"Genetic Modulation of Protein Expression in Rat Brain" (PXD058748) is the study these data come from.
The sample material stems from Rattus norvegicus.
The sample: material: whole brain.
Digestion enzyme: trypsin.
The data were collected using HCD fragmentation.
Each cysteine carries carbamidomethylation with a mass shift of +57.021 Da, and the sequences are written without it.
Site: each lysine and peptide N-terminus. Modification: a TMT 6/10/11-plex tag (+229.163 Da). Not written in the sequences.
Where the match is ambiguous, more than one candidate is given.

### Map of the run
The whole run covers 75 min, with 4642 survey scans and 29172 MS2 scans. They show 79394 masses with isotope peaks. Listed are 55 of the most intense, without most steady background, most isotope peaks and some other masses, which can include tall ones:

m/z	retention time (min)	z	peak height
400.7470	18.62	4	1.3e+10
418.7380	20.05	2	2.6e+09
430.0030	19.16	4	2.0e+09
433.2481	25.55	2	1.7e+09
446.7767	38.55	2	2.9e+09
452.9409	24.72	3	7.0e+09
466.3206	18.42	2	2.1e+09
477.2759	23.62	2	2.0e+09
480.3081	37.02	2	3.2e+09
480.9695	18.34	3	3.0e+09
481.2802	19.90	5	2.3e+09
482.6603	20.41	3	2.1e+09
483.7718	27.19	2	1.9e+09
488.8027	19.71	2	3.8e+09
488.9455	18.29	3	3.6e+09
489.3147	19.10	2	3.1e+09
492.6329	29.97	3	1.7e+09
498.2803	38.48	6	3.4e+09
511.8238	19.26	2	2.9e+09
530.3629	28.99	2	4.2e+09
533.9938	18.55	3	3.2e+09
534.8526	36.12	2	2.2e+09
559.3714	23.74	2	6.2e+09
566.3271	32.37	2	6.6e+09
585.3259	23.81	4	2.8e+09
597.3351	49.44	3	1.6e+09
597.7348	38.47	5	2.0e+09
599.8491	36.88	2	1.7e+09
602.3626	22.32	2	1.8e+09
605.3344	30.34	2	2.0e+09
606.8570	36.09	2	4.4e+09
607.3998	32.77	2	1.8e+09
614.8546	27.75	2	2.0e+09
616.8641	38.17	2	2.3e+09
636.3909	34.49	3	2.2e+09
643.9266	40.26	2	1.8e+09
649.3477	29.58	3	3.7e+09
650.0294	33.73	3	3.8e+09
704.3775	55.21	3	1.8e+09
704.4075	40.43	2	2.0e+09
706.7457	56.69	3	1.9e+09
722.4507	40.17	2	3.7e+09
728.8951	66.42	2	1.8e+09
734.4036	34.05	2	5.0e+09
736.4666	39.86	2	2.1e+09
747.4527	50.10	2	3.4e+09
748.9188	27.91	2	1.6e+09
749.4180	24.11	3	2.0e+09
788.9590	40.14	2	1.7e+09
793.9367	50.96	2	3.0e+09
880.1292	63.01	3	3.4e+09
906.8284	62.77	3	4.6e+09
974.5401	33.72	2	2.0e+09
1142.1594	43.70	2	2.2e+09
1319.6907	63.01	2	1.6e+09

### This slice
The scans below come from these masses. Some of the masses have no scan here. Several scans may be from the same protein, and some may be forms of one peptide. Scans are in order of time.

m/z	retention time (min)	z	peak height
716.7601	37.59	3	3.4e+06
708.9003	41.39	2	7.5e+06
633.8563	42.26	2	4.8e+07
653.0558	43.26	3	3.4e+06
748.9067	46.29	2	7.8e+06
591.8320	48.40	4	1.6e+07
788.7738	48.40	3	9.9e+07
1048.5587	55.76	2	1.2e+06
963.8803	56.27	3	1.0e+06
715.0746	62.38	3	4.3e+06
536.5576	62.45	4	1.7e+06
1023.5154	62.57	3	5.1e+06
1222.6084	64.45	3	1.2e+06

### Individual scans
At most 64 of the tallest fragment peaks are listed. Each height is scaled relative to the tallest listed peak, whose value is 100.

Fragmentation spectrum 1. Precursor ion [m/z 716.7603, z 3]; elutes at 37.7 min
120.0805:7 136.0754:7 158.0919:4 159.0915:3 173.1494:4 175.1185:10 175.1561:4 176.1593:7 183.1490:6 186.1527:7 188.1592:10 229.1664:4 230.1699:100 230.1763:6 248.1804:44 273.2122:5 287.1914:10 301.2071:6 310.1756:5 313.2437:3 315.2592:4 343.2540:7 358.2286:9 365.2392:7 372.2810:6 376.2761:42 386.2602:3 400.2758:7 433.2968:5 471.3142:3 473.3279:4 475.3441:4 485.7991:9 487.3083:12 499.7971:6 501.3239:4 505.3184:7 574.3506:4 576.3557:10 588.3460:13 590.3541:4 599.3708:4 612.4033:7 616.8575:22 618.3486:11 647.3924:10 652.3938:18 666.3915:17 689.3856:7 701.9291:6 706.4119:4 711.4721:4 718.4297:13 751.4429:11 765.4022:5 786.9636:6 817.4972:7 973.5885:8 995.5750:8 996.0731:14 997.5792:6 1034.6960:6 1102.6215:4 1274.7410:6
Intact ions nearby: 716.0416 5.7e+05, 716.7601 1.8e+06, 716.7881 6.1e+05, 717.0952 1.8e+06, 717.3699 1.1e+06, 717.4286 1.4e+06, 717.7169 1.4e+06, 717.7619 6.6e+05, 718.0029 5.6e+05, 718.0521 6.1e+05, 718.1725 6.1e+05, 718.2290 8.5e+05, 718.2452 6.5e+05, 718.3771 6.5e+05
Matched peaks: {"intact tag": 230.1699, "y_1": 376.2761, "b_8^2": 616.8575, "b_9^2": 666.3915, "b_7^2": 588.3460, "y_5": 718.4297, "b_3": 487.3083, "b_11^2": 751.4429, "b_4": 618.3486, "y_4": 647.3924, "y_3": 576.3557, "b_1": 287.1914, "y_8": 973.5885, "y_6": 817.4972, "b_5": 689.3856, "y_2": 505.3184, "b_2": 400.2758, "b_12^2": 786.9636, "a_2": 372.2810, "y_9": 1102.6215, "a_4": 590.3541}
Likeliest peptide: GLSMAKEGVVAAAEK (0.99)

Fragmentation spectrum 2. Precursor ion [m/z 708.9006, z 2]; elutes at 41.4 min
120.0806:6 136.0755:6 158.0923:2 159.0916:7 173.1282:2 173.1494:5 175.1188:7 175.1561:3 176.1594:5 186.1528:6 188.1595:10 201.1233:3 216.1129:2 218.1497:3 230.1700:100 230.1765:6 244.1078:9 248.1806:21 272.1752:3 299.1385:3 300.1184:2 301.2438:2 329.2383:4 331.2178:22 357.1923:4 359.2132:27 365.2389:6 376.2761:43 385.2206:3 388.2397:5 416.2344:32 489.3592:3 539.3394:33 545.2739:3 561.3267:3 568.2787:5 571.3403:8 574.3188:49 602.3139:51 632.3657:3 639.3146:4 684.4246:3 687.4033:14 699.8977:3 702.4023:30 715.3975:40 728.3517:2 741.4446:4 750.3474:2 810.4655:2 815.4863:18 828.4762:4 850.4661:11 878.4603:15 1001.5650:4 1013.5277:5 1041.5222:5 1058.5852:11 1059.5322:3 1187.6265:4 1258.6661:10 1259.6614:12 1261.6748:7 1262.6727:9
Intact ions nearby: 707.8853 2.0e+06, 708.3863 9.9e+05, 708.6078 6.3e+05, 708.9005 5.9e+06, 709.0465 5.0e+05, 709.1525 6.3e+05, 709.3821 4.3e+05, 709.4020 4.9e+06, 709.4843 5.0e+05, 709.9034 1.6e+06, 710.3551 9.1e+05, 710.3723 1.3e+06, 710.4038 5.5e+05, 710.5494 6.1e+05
Matched peaks: {"intact tag": 230.1700, "b_3": 602.3139, "a_3": 574.3188, "y_1": 376.2761, "b_4": 715.3975, "y_2": 539.3394, "b_2": 416.2344, "y_3": 702.4023, "b_1": 359.2132, "a_1": 331.2178, "y_4": 815.4863, "b_5": 878.4603, "a_4": 687.4033, "y_6": 1058.5852, "a_5": 850.4661, "int GW": 244.1078, "immonium W": 159.0916, "immonium Y": 136.0755, "a_6": 1013.5277, "b_6": 1041.5222, "a_2": 388.2397, "y_5": 1001.5650, "int GWL": 357.1923, "parent-H2O^2": 699.8977, "int GW-CO": 216.1129}
Likeliest peptide: EGWLYYK (0.99)

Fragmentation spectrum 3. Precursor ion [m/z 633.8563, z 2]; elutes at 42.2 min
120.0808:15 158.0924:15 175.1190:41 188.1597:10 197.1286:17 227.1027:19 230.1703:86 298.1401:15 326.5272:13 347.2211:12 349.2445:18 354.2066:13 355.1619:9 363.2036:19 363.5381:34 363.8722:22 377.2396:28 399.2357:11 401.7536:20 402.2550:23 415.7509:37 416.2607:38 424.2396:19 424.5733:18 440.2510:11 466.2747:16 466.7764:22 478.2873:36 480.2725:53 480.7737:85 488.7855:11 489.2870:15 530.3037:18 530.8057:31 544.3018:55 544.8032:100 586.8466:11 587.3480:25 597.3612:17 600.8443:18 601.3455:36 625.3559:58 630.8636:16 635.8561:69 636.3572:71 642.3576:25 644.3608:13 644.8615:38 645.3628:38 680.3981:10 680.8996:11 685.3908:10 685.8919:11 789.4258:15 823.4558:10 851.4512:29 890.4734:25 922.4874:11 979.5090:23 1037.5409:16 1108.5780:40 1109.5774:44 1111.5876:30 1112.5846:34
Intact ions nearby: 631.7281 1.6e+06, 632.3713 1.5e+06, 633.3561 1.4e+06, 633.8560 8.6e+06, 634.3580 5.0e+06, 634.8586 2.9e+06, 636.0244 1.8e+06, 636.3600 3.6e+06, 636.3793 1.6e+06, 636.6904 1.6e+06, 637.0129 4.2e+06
Matched peaks: {"intact tag": 230.1703, "b_3": 625.3559, "y_1": 175.1190, "y_4": 416.2607, "b_2": 478.2873, "b_5": 851.4512, "b_1": 377.2396, "y_8": 890.4734, "y_6": 642.3576, "b_7": 979.5090, "a_1": 349.2445, "a_3": 597.3612, "int PEA": 298.1401, "y_1-NH3": 158.0924, "immonium F": 120.0808, "y_7": 789.4258, "y_4-NH3": 399.2357, "b_6": 922.4874, "a_5": 823.4558, "int PEAG": 355.1619}
Likeliest peptide: FTFPEAGLR (0.99)

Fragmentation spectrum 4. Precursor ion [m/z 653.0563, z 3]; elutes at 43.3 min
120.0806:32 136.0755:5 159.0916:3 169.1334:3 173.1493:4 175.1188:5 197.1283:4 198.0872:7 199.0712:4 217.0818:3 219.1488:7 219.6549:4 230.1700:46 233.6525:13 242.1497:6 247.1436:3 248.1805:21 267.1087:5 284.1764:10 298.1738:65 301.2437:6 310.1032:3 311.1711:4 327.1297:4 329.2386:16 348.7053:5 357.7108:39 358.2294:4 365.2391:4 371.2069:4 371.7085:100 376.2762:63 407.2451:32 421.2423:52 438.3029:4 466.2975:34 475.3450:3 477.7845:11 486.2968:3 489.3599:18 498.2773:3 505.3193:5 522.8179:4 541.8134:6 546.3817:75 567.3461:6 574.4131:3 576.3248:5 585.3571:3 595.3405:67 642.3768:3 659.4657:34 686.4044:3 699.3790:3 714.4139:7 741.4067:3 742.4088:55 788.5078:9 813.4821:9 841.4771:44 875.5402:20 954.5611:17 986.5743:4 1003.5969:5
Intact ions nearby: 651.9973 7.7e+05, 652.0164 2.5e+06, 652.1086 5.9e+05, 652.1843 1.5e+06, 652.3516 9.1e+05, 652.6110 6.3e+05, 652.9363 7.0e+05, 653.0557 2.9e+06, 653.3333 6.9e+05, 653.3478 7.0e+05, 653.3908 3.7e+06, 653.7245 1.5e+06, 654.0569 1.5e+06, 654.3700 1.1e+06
Matched peaks: {"b_4^2": 371.7085, "y_3": 546.3817, "b_3": 595.3405, "b_3^2": 298.1738, "y_1": 376.2762, "b_4": 742.4088, "b_5^2": 421.2423, "intact tag": 230.1700, "b_5": 841.4771, "y_4": 659.4657, "b_2": 466.2975, "immonium F": 120.0806, "y_6": 875.5402, "y_2": 489.3599, "b_6": 954.5611, "b_1": 329.2386, "b_2^2": 233.6525, "b_6^2": 477.7845, "y_5": 788.5078, "a_5": 813.4821, "a_4": 714.4139, "int FV-CO": 219.1488, "int LQ": 242.1497, "a_3": 567.3461, "b_7^2": 541.8134, "a_1": 301.2437, "int HE": 267.1087, "y_7": 1003.5969, "b_8-H2O^2": 576.3248, "y_7-NH3": 986.5743, "int SE-H2O": 199.0712, "a_2": 438.3029, "int SE": 217.0818, "int FV": 247.1436}
Likeliest peptide: VHEFVLQSELGIK (0.99)

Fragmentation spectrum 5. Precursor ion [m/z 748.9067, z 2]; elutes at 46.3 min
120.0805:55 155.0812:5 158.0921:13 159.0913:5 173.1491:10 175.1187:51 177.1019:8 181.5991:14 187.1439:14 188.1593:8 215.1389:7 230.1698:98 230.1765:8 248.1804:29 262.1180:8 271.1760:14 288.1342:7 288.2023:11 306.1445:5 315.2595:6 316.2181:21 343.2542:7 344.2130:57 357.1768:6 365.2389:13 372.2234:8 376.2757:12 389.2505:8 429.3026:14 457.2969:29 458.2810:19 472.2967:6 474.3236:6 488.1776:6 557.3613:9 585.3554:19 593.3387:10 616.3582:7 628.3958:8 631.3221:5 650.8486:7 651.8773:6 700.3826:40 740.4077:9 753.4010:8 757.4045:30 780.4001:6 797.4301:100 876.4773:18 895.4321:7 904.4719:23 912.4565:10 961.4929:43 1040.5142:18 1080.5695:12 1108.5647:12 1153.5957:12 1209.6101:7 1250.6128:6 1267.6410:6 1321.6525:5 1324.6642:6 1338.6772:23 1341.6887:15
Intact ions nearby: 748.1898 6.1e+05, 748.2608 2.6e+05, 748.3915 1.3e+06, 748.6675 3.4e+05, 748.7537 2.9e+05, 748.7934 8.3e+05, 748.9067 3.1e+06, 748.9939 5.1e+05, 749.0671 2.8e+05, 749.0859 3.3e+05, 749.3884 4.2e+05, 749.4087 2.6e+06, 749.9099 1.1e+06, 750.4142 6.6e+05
Matched peaks: {"y_7": 797.4301, "intact tag": 230.1698, "b_1": 344.2130, "immonium F": 120.0805, "y_1": 175.1187, "b_7": 961.4929, "b_4": 700.3826, "b_5": 757.4045, "b_2": 457.2969, "b_6": 904.4719, "a_1": 316.2181, "b_3": 585.3554, "y_9": 1040.5142, "a_6": 876.4773, "y_2-NH3": 271.1760, "int TL-CO": 187.1439, "a_2": 429.3026, "y_1-NH3": 158.0921, "a_8": 1080.5695, "b_8": 1108.5647, "y_10": 1153.5957, "y_2": 288.2023, "y_8": 912.4565, "y_5": 593.3387, "a_3": 557.3613, "y_6": 740.4077, "int GFG": 262.1180, "y_3-NH3": 372.2234, "y_3": 389.2505, "y_8-NH3": 895.4321, "int GFT-H2O": 288.1342, "int TL": 215.1389, "b_9": 1209.6101, "y_7-NH3": 780.4001, "int LQD": 357.1768, "int GFT": 306.1445}
Likeliest peptide: NLQDGFGFTLR (0.99)

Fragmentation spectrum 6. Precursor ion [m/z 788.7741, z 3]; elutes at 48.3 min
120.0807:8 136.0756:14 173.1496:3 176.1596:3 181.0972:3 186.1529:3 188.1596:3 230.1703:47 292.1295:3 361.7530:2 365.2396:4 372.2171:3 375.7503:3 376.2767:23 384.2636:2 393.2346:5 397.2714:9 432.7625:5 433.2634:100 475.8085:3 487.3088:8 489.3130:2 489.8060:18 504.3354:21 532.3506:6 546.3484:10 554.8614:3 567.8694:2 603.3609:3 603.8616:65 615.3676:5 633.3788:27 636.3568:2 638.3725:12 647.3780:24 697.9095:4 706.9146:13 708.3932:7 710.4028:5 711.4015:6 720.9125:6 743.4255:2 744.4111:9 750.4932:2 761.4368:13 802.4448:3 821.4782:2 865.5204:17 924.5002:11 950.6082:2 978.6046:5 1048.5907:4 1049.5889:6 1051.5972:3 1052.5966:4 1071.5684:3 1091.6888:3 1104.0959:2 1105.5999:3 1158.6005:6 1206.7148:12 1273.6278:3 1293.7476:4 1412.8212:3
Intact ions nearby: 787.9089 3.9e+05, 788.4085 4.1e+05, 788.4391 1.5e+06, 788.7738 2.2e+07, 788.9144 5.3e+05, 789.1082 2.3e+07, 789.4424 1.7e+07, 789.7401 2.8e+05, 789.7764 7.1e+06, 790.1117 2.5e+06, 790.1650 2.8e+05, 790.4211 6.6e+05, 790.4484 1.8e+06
Matched peaks: {"b_3^2": 433.2634, "b_6^2": 603.8616, "intact tag": 230.1703, "y_3": 633.3788, "b_7^2": 647.3780, "y_1": 376.2767, "y_2": 504.3354, "b_4^2": 489.8060, "b_3": 865.5204, "immonium Y": 136.0756, "y_4": 761.4368, "b_7-H2O^2": 638.3725, "b_6": 1206.7148, "y_5": 924.5002, "b_5^2": 546.3484, "y_4-NH3": 744.4111, "y_2-NH3": 487.3088, "immonium F": 120.0807, "b_8^2": 720.9125, "y_7": 1158.6005, "b_4": 978.6046, "b_1": 393.2346, "y_3-H2O": 615.3676, "b_7": 1293.7476, "a_1": 365.2396, "int YQ": 292.1295, "y_8": 1273.6278, "b_5": 1091.6888, "y_4-H2O^2": 372.2171, "b_9^2": 802.4448, "b_2^2": 375.7503, "y_6": 1071.5684, "b_2": 750.4932, "a_4": 950.6082, "y_4-H2O": 743.4255}
Likeliest peptide: YKDIIDSFYQEQK (0.99)

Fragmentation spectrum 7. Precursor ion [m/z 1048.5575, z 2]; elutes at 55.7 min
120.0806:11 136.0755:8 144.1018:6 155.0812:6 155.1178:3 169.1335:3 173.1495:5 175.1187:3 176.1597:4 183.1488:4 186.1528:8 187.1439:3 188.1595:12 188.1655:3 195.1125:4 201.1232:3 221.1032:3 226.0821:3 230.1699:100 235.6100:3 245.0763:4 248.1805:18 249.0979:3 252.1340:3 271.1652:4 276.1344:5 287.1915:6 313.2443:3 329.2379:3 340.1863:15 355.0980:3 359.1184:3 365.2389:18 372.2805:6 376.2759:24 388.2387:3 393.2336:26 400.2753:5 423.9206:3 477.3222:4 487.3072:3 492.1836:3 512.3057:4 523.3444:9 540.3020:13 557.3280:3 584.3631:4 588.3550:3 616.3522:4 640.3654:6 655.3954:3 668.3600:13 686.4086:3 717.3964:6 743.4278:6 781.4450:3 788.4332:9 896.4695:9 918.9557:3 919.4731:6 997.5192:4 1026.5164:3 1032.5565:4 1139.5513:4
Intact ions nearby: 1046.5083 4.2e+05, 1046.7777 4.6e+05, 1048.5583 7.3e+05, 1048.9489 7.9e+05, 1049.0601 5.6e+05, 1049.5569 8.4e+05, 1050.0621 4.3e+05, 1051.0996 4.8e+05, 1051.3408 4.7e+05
Matched peaks: {"intact tag": 230.1699, "b_1": 393.2336, "y_1": 376.2759, "a_1": 365.2389, "b_3": 668.3600, "b_2": 540.3020, "immonium F": 120.0806, "b_5": 896.4695, "y_2": 523.3444, "immonium Y": 136.0755, "a_3": 640.3654, "y_4": 743.4278, "a_2": 512.3057, "b_7": 1139.5513, "b_4": 781.4450, "y_3": 686.4086, "int DEN": 359.1184}
Likeliest peptide: YFQLDENTIGYFK (0.99)

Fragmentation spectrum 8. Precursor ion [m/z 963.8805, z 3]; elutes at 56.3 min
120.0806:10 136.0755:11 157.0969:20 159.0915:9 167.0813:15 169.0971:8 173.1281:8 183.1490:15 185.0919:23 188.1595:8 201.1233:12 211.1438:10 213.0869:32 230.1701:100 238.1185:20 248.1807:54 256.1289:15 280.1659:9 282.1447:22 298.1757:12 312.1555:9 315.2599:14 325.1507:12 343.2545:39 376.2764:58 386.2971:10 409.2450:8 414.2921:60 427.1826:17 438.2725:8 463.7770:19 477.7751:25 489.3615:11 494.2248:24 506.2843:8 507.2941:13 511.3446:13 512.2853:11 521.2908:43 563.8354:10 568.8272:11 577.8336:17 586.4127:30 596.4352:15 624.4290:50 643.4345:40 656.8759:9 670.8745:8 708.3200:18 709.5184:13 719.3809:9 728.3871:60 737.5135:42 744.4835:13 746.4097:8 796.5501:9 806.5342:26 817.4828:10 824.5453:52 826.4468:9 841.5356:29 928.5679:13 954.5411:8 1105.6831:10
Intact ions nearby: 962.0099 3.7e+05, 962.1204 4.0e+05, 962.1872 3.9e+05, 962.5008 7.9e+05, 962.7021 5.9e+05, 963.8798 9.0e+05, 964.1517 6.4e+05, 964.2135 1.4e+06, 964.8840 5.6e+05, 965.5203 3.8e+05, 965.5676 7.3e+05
Matched peaks: {"intact tag": 230.1701, "b_2": 414.2921, "y_1": 376.2764, "b_6": 824.5453, "b_4": 624.4290, "b_5": 737.5135, "y_4": 643.4345, "b_1": 343.2545, "int PD": 213.0869, "y_3": 586.4127, "y_6": 841.5356, "b_6-H2O": 806.5342, "int PPSPD": 494.2248, "int SP": 185.0919, "int SPP": 282.1447, "int PTG-H2O": 238.1185, "int SP-CO": 157.0969, "int PDVD": 427.1826, "int PL-CO": 183.1490, "int PTG": 256.1289, "int SP-H2O": 167.0813, "a_4": 596.4352, "a_1": 315.2599, "y_7": 928.5679, "y_5": 744.4835, "a_5": 709.5184, "b_3": 511.3446, "int LS": 201.1233, "int LSP": 298.1757, "y_2": 489.3615, "b_9": 1105.6831, "a_2": 386.2971, "int PL": 211.1438, "a_6": 796.5501, "int PDV": 312.1555, "int LSP-H2O": 280.1659, "int LS-CO": 173.1281, "int AP": 169.0971}
Likeliest peptide: LAPLLSPPSPDVDSTLESPTGPLK (0.99)

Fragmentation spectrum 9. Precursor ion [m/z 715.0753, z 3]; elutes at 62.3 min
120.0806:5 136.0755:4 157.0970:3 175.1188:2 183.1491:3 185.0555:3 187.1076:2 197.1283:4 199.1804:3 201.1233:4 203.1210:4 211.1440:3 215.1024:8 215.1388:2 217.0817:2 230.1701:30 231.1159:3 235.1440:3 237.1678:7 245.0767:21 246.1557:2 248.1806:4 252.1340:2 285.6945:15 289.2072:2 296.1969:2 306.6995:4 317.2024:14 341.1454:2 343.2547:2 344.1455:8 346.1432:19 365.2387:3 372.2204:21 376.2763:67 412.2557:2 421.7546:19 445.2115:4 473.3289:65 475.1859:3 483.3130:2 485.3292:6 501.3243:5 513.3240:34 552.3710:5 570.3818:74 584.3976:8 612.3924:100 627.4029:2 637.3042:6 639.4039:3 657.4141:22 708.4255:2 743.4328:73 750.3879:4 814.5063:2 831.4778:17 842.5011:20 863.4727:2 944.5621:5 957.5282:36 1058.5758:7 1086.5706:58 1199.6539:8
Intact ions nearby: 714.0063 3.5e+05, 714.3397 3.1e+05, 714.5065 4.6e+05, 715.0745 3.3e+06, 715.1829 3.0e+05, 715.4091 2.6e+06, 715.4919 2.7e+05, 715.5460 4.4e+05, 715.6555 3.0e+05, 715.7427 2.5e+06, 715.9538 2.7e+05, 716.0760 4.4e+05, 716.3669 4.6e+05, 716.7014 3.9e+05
Matched peaks: {"b_4": 612.3924, "y_3": 570.3818, "b_5": 743.4328, "y_1": 376.2763, "y_2": 473.3289, "b_8": 1086.5706, "b_7": 957.5282, "b_3": 513.3240, "intact tag": 230.1701, "y_4": 657.4141, "int DE": 245.0767, "b_6": 842.5011, "int MVD": 346.1432, "y_6": 831.4778, "y_3^2": 285.6945, "b_1": 317.2024, "int VDE": 344.1455, "a_4": 584.3976, "b_9": 1199.6539, "int VD": 215.1024, "y_2^2": 237.1678, "a_8": 1058.5758, "a_3": 485.3292, "y_7": 944.5621, "y_3-H2O": 552.3710, "int VM-CO": 203.1210, "int VMVD": 445.2115, "int PV": 197.1283, "int LS": 201.1233, "y_4-H2O": 639.4039, "int MVDE": 475.1859, "int VM": 231.1159, "int PVV": 296.1969, "a_6": 814.5063, "int DE-CO": 217.0817, "a_1": 289.2072, "int VD-CO": 187.1076}
Likeliest peptide: SPVVMVDEILSSSPPK (0.99)

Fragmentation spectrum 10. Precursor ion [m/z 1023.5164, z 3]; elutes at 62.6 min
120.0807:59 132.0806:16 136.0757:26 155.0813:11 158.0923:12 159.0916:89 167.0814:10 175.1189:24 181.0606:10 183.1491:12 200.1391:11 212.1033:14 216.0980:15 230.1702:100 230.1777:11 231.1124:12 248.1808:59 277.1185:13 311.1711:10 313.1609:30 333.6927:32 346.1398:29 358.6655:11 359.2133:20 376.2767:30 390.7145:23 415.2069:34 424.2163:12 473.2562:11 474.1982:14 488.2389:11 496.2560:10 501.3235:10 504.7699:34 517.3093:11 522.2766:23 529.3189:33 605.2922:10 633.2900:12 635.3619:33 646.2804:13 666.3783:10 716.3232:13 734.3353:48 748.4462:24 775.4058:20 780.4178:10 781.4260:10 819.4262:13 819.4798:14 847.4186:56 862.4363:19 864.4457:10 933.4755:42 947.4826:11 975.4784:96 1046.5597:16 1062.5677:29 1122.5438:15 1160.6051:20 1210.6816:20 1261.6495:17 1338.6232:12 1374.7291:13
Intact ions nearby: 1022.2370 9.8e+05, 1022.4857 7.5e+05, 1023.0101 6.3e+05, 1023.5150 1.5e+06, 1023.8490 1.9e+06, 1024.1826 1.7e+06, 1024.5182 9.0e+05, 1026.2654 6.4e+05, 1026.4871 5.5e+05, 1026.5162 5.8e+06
Matched peaks: {"intact tag": 230.1702, "b_6": 975.4784, "immonium W": 159.0916, "immonium F": 120.0807, "b_5": 847.4186, "b_4": 734.3353, "y_9": 933.4755, "y_1": 175.1189, "b_1": 359.2133, "y_7": 775.4058, "y_11": 1160.6051, "y_8": 862.4363, "y_12": 1261.6495, "y_10": 1046.5597, "int TN": 216.0980, "b_7": 1122.5438, "int ESAW": 474.1982, "int FE": 277.1185, "y_13": 1374.7291, "b_4-H2O": 716.3232, "a_5": 819.4262, "b_3": 633.2900, "b_9": 1338.6232, "y_1-NH3": 158.0923, "y_4": 517.3093, "a_6": 947.4826, "b_2": 473.2562, "a_3": 605.2922}
Likeliest peptide: ENCTLQFESAWVLTNIASGNSLQTR (0.99)

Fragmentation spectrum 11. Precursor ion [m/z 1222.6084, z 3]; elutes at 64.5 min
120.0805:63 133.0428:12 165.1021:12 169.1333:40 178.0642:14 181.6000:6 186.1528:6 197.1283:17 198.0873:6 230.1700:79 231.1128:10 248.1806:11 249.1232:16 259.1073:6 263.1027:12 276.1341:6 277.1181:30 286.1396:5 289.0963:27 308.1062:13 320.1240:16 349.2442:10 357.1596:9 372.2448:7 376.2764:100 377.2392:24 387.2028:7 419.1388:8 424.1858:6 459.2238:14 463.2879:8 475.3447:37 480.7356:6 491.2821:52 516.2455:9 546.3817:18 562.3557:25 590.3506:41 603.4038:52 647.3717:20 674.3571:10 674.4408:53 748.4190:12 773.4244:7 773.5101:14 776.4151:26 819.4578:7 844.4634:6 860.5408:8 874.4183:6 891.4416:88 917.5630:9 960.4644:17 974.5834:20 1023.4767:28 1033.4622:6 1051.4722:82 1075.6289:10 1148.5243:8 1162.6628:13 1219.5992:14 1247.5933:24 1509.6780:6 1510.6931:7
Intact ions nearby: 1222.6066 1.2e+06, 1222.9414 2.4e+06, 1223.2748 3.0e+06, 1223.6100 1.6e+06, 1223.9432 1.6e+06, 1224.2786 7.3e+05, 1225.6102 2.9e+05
Matched peaks: {"y_1": 376.2764, "b_6": 891.4416, "b_7": 1051.4722, "intact tag": 230.1700, "immonium F": 120.0805, "y_5": 674.4408, "b_2": 491.2821, "y_4": 603.4038, "b_3": 590.3506, "int PV-CO": 169.1333, "y_2": 475.3447, "int FE": 277.1181, "a_7": 1023.4767, "int CQ": 289.0963, "b_5": 776.4151, "a_3": 562.3557, "b_1": 377.2392, "b_9": 1247.5933, "y_9": 974.5834, "b_4": 647.3717, "y_3": 546.3817, "int PV": 197.1283, "int FE-CO": 249.1232, "int FDG": 320.1240, "int PVFD": 459.2238, "a_9": 1219.5992, "y_6": 773.5101, "int FC": 308.1062, "y_11": 1162.6628, "immonium C(cam)": 133.0428, "a_5": 748.4190, "int FD": 263.1027, "a_1": 349.2442, "y_10": 1075.6289, "int PVFDG": 516.2455, "y_8": 917.5630, "int CPV": 357.1596, "y_7": 860.5408, "b_8": 1148.5243, "a_2": 463.2879, "y_14-H2O^2": 773.4244, "b_11 M+1": 1510.6931, "int FEF": 424.1858, "b_11": 1509.6780, "b_6-NH3": 874.4183, "int FE-H2O": 259.1073, "b_7-H2O": 1033.4622, "int VGE": 286.1396}
Likeliest peptide: FNVGEDCPVFDGLFEFCQLSTGGSVAGAVK (0.99)

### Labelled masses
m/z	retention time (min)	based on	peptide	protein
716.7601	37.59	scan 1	GLSMAKEGVVAAAEK	Sncb
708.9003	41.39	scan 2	EGWLYYK	Arhgap23
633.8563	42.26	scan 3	FTFPEAGLR	Slc24a4
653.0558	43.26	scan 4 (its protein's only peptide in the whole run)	VHEFVLQSELGIK	Lars2 (rests on one peptide)
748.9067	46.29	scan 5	NLQDGFGFTLR	Arhgap23
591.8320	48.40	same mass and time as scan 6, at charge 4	YKDIIDSFYQEQK	Acsbg1
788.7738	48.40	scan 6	YKDIIDSFYQEQK	Acsbg1
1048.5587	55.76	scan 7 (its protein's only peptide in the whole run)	YFQLDENTIGYFK	Plekha1 (rests on one peptide)
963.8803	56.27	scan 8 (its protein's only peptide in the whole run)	LAPLLSPPSPDVDSTLESPTGPLK	Lemd3 (rests on one peptide)
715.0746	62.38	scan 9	SPVVMVDEILSSSPPK	Slc24a4
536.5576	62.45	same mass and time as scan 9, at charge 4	SPVVMVDEILSSSPPK	Slc24a4
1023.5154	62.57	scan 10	ENCTLQFESAWVLTNIASGNSLQTR	Kpna1
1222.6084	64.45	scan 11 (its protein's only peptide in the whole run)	FNVGEDCPVFDGLFEFCQLSTGGSVAGAVK	Hdac2 (rests on one peptide)

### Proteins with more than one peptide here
- Scans 2 and 5: 2 peptides of Rho GTPase activating protein 23 (Arhgap23, F1M2D4). These scans cover residues 49-59 and 719-725 of its 1505 residues.
- Scans 3 and 9: 2 peptides of Solute carrier family 24 member 4 (Slc24a4, A0A0G2K3S9). These scans cover residues 303-327 of its 622 residues.